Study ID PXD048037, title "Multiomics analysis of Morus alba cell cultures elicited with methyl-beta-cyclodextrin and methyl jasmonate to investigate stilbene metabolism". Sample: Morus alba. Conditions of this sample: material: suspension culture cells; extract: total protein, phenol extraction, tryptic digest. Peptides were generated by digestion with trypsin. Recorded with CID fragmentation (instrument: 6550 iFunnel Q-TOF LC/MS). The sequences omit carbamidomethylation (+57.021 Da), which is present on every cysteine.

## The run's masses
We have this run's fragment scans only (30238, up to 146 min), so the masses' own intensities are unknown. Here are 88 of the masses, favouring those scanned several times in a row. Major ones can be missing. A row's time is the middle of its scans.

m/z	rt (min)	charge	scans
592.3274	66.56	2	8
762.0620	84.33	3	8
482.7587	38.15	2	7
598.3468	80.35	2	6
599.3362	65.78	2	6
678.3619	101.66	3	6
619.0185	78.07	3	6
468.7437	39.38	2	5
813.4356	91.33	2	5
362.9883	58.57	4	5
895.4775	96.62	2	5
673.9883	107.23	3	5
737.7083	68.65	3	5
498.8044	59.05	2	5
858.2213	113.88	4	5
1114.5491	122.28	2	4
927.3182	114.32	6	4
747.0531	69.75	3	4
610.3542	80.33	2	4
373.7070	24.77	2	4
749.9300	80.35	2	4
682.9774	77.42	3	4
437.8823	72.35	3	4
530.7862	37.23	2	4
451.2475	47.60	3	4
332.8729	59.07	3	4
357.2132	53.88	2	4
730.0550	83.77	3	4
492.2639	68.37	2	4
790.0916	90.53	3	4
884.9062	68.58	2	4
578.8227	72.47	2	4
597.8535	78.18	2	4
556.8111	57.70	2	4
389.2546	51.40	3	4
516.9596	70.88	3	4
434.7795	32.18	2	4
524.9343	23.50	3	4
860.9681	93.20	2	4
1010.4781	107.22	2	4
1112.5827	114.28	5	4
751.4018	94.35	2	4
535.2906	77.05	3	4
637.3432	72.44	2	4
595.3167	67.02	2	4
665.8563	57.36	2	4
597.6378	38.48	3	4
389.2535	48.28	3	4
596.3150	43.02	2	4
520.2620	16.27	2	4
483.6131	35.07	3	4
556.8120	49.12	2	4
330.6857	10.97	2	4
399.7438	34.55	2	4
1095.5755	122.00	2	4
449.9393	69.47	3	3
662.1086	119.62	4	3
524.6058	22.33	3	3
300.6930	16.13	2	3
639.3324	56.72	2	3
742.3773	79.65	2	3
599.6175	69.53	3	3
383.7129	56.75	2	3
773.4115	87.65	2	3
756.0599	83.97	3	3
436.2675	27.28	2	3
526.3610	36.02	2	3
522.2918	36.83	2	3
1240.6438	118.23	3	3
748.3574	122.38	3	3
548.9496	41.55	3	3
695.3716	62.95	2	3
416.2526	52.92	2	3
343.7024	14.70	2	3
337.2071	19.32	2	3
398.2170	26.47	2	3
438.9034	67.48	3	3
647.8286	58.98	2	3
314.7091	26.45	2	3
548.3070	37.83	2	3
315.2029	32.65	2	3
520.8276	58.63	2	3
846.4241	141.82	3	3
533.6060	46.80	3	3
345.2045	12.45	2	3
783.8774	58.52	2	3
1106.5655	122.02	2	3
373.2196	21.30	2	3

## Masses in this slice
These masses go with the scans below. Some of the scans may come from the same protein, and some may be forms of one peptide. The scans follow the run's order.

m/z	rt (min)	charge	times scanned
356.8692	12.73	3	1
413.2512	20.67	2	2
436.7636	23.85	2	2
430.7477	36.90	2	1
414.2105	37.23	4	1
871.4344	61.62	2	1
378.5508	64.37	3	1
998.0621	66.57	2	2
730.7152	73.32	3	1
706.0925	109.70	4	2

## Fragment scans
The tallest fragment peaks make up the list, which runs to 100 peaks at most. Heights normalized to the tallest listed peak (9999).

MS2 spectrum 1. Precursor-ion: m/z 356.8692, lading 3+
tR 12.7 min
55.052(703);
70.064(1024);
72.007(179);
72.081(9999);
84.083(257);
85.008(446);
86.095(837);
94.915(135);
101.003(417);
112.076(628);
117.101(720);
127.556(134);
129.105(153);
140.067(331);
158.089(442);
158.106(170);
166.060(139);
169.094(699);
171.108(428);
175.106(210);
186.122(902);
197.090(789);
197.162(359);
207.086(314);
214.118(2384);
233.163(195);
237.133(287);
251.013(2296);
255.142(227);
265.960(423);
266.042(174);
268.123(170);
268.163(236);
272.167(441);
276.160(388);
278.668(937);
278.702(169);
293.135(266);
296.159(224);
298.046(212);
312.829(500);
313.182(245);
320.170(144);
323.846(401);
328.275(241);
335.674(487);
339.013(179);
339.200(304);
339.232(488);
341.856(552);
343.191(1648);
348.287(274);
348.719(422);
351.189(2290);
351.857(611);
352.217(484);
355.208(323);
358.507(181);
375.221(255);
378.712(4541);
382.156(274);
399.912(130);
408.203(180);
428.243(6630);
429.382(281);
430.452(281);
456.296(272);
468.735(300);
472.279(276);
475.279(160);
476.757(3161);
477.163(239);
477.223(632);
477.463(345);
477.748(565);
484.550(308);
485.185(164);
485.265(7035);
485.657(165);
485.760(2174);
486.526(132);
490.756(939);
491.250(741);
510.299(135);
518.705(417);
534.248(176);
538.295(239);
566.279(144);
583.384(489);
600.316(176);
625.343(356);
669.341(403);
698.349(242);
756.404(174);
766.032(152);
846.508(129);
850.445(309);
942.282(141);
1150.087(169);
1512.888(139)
Fragment assignments: {"272.167": "y2", "278.668": "y4 2+", "343.191": "y5 2+", "756.404": "y6", "378.712": "y6 2+", "428.243": "y7 2+", "485.265": "y8 2+", "323.846": "y8 3+", "214.118": "b2", "313.182": "b3", "255.142": "y2-NH3", "476.757": "y8-NH3 2+", "197.090": "b2-NH3", "296.159": "b3-NH3", "186.122": "a2", "351.189": "precursor-NH3 3+", "70.064": "P immonium", "72.081": "V immonium"}
Proposed peptide: VNVAEQRPR (confident)

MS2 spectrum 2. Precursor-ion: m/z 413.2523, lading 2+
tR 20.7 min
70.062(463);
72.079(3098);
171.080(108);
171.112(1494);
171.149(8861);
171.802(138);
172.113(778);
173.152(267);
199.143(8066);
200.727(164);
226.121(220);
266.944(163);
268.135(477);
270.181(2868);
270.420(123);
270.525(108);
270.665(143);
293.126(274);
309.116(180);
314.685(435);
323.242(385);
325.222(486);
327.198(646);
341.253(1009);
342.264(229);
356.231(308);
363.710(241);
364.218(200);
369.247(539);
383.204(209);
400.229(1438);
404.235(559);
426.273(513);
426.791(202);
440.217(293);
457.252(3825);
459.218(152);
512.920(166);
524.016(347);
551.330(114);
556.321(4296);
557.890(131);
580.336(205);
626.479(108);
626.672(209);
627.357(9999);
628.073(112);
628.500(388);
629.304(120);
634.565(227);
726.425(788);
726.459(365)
Fragment assignments: {"400.229": "y4", "457.252": "y5", "556.321": "y6", "627.357": "y7", "726.425": "y8", "363.710": "y8 2+", "199.143": "b2", "270.181": "b3", "369.247": "b4", "426.273": "b5", "580.336": "b7", "383.204": "y4-NH3", "440.217": "y5-NH3", "171.149": "a2", "341.253": "a4", "171.112": "internal VA", "72.079": "V immonium"}
Proposed peptide: VVAVGPGAR (confident)

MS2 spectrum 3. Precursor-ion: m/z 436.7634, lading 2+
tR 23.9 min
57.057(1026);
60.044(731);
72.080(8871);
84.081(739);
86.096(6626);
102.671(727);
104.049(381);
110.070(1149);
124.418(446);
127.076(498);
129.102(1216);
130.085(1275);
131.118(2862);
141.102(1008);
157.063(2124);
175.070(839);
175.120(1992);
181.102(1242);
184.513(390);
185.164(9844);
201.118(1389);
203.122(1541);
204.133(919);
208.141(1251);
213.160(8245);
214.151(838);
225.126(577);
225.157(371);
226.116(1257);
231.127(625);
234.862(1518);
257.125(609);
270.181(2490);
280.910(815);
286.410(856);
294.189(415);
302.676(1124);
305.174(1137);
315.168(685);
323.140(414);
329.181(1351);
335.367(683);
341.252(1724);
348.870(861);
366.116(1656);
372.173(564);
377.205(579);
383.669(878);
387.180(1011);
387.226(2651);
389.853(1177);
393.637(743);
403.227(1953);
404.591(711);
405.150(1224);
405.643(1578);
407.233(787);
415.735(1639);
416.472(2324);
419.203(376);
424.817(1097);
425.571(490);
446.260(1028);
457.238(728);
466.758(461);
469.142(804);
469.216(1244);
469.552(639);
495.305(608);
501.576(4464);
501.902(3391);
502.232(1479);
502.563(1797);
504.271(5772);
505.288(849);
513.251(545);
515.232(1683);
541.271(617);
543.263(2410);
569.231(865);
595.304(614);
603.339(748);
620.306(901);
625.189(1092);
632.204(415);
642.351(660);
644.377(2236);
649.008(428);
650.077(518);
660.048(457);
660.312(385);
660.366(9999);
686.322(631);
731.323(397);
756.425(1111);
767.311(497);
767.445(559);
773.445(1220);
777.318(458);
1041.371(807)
Fragment assignments: {"204.133": "y2", "403.227": "y4", "504.271": "y5", "603.339": "y6", "660.366": "y7", "773.445": "y8", "387.226": "y8 2+", "213.160": "b2", "270.181": "b3", "129.102": "y1-H2O", "130.085": "y1-NH3", "315.168": "y3-NH3", "642.351": "y7-H2O", "756.425": "y8-NH3", "185.164": "a2", "257.125": "internal AQG", "329.181": "internal GVTA", "72.080": "V immonium", "84.081": "K-NH3 immonium", "86.096": "L/I immonium"}
Proposed peptide: VLGVTAQGK (confident)

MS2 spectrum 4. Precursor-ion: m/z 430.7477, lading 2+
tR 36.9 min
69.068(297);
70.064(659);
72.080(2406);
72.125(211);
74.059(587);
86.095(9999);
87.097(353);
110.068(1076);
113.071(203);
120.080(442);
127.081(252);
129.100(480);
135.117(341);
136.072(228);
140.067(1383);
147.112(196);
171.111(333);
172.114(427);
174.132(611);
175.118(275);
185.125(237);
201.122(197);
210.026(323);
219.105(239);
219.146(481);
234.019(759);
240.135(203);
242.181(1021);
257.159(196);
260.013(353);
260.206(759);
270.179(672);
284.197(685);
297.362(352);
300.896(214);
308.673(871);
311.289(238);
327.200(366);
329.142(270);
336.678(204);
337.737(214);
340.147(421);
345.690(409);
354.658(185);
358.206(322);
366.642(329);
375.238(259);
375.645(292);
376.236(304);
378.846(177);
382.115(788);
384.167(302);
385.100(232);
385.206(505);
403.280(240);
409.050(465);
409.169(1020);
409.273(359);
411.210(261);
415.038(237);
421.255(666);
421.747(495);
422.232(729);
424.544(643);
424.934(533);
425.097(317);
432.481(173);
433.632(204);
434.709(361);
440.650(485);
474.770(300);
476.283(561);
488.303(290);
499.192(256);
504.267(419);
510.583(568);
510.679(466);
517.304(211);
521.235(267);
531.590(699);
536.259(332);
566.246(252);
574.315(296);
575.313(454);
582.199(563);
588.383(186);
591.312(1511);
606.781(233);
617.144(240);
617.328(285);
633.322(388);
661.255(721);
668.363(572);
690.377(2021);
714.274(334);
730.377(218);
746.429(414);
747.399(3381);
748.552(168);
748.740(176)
Fragment assignments: {"175.118": "y1", "375.238": "y3", "476.283": "y4", "591.312": "y5", "690.377": "y6", "345.690": "y6 2+", "747.399": "y7", "171.111": "b2", "270.179": "b3", "385.206": "b4", "358.206": "y3-NH3", "730.377": "y7-NH3", "668.363": "b7-H2O", "421.747": "precursor-H2O 2+", "422.232": "precursor-NH3 2+", "201.122": "internal SL", "72.080": "V immonium", "74.059": "T immonium", "86.095": "L/I immonium", "87.097": "L/I immonium 13C"}
Proposed peptide: IGVDTSLR (confident)

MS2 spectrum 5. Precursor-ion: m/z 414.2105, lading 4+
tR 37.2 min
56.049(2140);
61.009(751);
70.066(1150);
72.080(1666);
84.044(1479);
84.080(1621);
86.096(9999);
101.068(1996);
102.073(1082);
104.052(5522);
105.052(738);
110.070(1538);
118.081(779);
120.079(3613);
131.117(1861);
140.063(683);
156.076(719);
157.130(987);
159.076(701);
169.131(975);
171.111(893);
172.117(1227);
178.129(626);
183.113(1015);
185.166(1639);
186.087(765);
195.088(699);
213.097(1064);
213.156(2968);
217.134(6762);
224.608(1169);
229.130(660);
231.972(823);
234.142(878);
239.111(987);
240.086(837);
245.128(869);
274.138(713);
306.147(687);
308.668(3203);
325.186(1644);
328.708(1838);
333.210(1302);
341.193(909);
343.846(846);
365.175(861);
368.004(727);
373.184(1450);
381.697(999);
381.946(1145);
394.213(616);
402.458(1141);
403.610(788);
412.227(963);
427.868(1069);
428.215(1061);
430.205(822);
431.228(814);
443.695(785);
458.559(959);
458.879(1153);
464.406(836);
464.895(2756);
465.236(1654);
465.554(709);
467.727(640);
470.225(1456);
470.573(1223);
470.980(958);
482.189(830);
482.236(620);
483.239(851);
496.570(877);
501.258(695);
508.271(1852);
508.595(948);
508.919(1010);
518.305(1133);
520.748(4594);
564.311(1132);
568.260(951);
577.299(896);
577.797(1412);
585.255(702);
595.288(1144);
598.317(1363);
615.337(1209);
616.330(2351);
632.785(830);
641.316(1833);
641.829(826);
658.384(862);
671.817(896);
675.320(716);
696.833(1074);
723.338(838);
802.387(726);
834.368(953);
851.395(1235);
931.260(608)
Fragment assignments: {"341.193": "y3", "412.227": "y4", "802.387": "y7", "470.225": "y8 2+", "520.748": "y9 2+", "577.299": "y10 2+", "641.316": "y12 2+", "470.573": "y13 3+", "508.271": "y14 3+", "245.128": "b2", "373.184": "b3", "430.205": "b4", "501.258": "b5", "696.833": "y13-NH3 2+", "483.239": "b5-H2O", "482.236": "b9-NH3 2+", "217.134": "a2", "84.044": "Q-NH3 immonium", "84.080": "K-NH3 immonium", "86.096": "L/I immonium", "104.052": "M immonium", "110.070": "H immonium", "120.079": "F immonium"}
Proposed peptide: MLQGAITHQDFAGHK (confident)

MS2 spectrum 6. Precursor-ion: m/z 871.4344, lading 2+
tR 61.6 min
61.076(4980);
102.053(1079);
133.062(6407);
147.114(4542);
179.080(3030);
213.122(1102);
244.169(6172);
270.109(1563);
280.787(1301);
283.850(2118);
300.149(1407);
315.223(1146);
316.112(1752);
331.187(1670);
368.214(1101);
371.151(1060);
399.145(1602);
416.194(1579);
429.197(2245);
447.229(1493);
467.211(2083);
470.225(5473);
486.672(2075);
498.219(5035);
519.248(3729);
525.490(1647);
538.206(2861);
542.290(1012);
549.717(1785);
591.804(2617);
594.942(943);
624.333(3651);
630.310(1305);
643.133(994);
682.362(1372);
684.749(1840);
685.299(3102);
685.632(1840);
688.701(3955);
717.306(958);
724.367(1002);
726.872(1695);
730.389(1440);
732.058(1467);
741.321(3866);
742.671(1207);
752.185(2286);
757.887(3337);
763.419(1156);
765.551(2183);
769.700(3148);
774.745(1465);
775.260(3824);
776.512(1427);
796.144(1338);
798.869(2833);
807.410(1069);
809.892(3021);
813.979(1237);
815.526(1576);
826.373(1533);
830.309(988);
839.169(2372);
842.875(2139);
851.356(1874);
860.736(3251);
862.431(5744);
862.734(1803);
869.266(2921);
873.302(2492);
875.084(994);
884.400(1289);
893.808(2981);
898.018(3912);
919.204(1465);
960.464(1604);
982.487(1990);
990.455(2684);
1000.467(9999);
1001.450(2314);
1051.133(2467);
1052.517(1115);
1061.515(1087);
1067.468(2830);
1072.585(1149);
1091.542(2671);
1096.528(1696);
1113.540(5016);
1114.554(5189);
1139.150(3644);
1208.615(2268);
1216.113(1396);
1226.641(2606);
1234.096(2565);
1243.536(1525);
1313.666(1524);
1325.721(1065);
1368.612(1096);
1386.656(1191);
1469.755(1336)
Fragment assignments: {"147.114": "y1", "1000.467": "y9", "1113.540": "y10", "1226.641": "y11", "1325.721": "y12", "316.112": "b3", "1368.612": "b13", "1096.528": "y10-NH3", "1208.615": "y11-H2O", "399.145": "b4-H2O", "498.219": "b5-H2O", "102.053": "a1", "862.431": "precursor-H2O 2+"}
Proposed peptide: EGETVLLPEYGGTQVK with a sodium ion in place of a proton (+21.982 Da); the site is not settled (tentative)

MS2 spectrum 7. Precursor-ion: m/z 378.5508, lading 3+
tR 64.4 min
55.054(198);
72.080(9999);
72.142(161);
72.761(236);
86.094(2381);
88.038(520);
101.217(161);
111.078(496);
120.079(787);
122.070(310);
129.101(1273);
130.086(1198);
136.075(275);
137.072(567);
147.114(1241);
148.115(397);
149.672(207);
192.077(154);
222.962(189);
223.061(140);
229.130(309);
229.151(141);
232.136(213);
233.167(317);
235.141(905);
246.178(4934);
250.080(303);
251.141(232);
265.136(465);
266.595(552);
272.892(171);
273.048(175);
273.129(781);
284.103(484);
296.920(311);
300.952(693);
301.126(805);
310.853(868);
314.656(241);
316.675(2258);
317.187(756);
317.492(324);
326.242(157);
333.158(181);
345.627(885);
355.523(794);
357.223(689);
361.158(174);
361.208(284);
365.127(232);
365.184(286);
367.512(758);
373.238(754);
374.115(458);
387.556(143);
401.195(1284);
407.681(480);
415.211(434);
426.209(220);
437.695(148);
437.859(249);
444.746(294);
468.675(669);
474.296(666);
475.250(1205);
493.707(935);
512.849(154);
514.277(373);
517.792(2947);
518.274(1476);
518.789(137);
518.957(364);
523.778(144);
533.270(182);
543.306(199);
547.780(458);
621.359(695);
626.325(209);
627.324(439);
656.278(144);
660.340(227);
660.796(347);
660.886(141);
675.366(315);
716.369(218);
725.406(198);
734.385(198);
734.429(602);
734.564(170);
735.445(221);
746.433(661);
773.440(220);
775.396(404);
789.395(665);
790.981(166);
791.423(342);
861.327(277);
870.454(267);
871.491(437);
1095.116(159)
Fragment assignments: {"147.114": "y1", "246.178": "y2", "361.208": "y3", "474.296": "y4", "621.359": "y5", "871.491": "y7", "517.792": "y8 2+", "660.340": "b5", "773.440": "b6", "129.101": "y1-H2O", "130.086": "y1-NH3", "229.151": "y2-NH3", "870.454": "b7-H2O", "235.141": "a2", "72.080": "V immonium", "86.094": "L/I immonium", "88.038": "D immonium", "120.079": "F immonium", "136.075": "Y immonium"}
Proposed peptide: VYHLFLDVK (confident)

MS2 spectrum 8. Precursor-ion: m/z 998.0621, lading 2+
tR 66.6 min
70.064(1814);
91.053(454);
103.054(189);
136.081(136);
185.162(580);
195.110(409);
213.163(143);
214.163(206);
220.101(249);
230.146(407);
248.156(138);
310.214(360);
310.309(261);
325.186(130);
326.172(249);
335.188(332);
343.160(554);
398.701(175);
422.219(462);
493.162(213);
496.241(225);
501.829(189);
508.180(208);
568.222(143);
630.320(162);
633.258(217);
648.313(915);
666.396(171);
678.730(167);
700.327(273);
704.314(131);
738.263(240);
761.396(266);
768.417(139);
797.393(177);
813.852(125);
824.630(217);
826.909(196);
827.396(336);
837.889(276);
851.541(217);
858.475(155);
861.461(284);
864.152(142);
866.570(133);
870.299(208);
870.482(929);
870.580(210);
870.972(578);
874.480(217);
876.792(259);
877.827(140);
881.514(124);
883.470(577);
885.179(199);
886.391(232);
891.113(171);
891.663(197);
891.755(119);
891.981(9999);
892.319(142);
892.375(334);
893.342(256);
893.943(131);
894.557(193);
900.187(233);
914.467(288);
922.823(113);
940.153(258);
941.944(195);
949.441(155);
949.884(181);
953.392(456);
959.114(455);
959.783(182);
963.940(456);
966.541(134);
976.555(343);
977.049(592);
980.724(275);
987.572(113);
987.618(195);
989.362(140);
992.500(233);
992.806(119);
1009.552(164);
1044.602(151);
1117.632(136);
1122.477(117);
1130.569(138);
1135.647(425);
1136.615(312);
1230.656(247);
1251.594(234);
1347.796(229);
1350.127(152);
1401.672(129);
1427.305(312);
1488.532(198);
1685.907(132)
Fragment assignments: {"248.156": "y2", "335.188": "y3", "422.219": "y4", "648.313": "y6", "761.396": "y7", "874.480": "y8", "987.572": "y9", "1044.602": "y10", "1685.907": "y16", "891.981": "y17 2+", "213.163": "b2", "310.214": "b3", "1347.796": "b13", "230.146": "y2-H2O", "630.320": "y6-H2O", "883.470": "y17-NH3 2+", "185.162": "a2", "195.110": "internal PP", "70.064": "P immonium"}
Proposed peptide: IVPPSK[Carbamyl]TNAGILLPESSTK (fairly confident)

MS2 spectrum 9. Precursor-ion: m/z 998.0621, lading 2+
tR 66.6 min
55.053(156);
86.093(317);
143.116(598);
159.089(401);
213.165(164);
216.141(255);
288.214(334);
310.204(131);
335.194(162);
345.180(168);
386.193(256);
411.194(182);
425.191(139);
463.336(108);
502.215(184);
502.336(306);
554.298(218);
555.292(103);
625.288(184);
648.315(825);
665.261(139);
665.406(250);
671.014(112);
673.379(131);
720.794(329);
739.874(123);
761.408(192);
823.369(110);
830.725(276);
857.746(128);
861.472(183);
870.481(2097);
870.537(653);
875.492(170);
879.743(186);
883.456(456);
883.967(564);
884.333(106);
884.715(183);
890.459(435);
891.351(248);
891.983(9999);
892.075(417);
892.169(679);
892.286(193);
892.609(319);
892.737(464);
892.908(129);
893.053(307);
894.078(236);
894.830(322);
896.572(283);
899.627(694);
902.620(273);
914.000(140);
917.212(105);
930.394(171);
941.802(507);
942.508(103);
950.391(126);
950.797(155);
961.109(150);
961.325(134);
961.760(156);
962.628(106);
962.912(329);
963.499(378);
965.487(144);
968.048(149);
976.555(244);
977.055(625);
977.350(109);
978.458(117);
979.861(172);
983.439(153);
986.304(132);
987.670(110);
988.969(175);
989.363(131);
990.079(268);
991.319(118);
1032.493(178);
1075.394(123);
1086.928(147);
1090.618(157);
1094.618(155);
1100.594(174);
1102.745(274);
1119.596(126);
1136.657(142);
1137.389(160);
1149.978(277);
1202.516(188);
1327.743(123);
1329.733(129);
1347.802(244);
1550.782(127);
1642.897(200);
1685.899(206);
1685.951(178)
Fragment assignments: {"335.194": "y3", "648.315": "y6", "761.408": "y7", "1685.899": "y16", "891.983": "y17 2+", "665.406": "b6", "1347.802": "b13", "883.456": "y17-NH3 2+", "1642.897": "b16-H2O", "502.215": "internal PESST", "554.298": "internal PPSK[Carbamyl]T"}
Proposed peptide: IVPPSK[Carbamyl]TNAGILLPESSTK (doubtful)

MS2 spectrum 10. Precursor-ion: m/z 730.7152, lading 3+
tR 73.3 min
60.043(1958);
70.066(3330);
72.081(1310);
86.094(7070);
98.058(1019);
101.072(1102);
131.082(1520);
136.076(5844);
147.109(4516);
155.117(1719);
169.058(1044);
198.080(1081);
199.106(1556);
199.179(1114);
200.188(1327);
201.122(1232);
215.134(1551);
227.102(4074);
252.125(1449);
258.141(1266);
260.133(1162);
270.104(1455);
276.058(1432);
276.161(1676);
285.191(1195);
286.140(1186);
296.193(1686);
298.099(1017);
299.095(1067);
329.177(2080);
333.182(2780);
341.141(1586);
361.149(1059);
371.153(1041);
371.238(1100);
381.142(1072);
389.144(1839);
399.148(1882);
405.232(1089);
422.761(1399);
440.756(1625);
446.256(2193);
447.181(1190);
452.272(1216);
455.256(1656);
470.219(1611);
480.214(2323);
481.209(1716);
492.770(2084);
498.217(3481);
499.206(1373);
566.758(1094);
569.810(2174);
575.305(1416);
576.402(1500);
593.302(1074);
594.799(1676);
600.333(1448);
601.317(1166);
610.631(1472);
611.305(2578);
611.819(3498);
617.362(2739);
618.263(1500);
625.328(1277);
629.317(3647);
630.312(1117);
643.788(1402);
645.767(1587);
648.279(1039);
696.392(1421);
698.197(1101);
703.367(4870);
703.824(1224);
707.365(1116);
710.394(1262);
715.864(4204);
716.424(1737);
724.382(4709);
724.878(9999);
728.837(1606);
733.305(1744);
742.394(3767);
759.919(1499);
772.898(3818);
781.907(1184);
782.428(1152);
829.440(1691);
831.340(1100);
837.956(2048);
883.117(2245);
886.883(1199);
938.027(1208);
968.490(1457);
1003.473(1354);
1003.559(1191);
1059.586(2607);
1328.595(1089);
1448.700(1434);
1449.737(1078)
Fragment assignments: {"276.161": "y2", "333.182": "y3", "446.256": "y4", "617.362": "y5", "716.424": "y6", "1059.586": "y10", "611.819": "y11 2+", "724.878": "y13 2+", "837.956": "y15 2+", "938.027": "y17 2+", "629.317": "b6", "742.394": "b7", "968.490": "b9", "258.141": "y2-H2O", "600.333": "y5-NH3", "492.770": "y9-H2O 2+", "715.864": "y13-H2O 2+", "772.898": "y14-NH3 2+", "829.440": "y15-NH3 2+", "169.058": "b2-H2O", "298.099": "b3-H2O", "399.148": "b4-H2O", "498.217": "b5-H2O", "611.305": "b6-H2O", "724.382": "b7-H2O", "601.317": "a6", "199.106": "internal PE-CO", "201.122": "internal TV", "227.102": "internal PE", "285.191": "internal K[Carbamyl]L", "70.066": "P immonium", "72.081": "V immonium", "86.094": "L/I immonium", "101.072": "Q immonium", "136.076": "Y immonium"}
Proposed peptide: EGETVLLPEYGGTQVK[Carbamyl]LGEK (fairly confident)

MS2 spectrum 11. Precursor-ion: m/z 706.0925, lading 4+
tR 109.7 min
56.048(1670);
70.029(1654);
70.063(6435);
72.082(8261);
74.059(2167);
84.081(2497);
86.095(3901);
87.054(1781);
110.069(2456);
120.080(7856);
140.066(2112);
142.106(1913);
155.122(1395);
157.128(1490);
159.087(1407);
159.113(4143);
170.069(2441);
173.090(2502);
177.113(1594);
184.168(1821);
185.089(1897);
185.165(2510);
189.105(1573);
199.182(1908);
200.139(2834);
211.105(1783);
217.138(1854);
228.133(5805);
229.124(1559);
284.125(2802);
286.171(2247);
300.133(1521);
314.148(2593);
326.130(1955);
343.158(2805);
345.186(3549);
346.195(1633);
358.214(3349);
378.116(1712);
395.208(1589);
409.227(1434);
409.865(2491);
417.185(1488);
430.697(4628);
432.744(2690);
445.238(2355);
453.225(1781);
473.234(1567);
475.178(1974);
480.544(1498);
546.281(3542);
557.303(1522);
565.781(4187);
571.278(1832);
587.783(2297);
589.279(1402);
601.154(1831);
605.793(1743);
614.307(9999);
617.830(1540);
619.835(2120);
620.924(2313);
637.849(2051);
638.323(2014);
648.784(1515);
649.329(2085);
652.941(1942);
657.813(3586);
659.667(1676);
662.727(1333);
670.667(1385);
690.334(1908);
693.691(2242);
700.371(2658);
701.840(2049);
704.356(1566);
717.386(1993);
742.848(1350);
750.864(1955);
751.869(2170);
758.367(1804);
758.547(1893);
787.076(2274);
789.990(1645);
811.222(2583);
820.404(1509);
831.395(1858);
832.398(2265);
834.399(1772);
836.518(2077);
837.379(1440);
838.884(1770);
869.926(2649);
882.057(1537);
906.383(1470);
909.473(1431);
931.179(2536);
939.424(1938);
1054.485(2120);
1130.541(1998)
Fragment assignments: {"409.227": "y3", "546.281": "y4", "758.367": "y6", "453.225": "y7 2+", "1130.541": "y10", "565.781": "y10 2+", "614.307": "y11 2+", "409.865": "y11 3+", "657.813": "y12 2+", "750.864": "y14 2+", "939.424": "y17 2+", "228.133": "b2", "343.158": "b3", "700.371": "b6", "831.395": "b7", "605.793": "y11-NH3 2+", "211.105": "b2-NH3", "326.130": "b3-NH3", "87.054": "a1", "200.139": "a2", "701.840": "precursor-NH3 4+", "358.214": "internal LML", "473.234": "internal LDPF", "475.178": "internal MLDD", "70.063": "P immonium", "72.082": "V immonium", "86.095": "L/I immonium", "110.069": "H immonium", "120.080": "F immonium"}
Proposed peptide: NLDPFLMLDDFSVSPPAGFPDHPHR (confident)

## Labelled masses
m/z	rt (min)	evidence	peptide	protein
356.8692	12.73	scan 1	VNVAEQRPR	31 kDa ribonucleoprotein (W9SGL6)
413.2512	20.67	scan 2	VVAVGPGAR	Protein groES (W9QG08)
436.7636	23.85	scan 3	VLGVTAQGK	phosphoribosylamine--glycine ligase (W9R8C0)
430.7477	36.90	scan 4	IGVDTSLR	RuvB-like helicase (W9RVL3)
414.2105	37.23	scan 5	MLQGAITHQDFAGHK	Pirin-like protein (W9RWF5)
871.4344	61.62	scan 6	EGETVLLPEYGGTQVK, carrying a sodium ion in place of a proton (+21.982 Da) at an undetermined site (only a guess)	Protein groES (W9QG08), if the peptide is right
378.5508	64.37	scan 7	VYHLFLDVK	RuvB-like helicase (W9RVL3)
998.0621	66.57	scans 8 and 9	IVPPSK[Carbamyl]TNAGILLPESSTK	Protein groES (W9QG08)
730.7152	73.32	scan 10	EGETVLLPEYGGTQVK[Carbamyl]LGEK	Protein groES (W9QG08)
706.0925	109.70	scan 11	NLDPFLMLDDFSVSPPAGFPDHPHR	Pirin-like protein (W9RWF5)

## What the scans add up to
- Scans 2, 8 and 10: 3 peptides of Protein groES (L484_010016, W9QG08, Morus notabilis). These scans cover residues 18-36, 42-50 and 63-82 of its 98 residues. Scans 6 and 9 may belong here too.
- Scans 4 and 7: 2 peptides of RuvB-like helicase (L484_013017, W9RVL3, Morus notabilis). These scans cover residues 390-397 and 426-434 of its 463 residues.
- Scans 5 and 11: 2 peptides of Pirin-like protein (L484_021745, W9RWF5, Morus notabilis). These scans cover residues 44-68 and 76-90 of its 294 residues.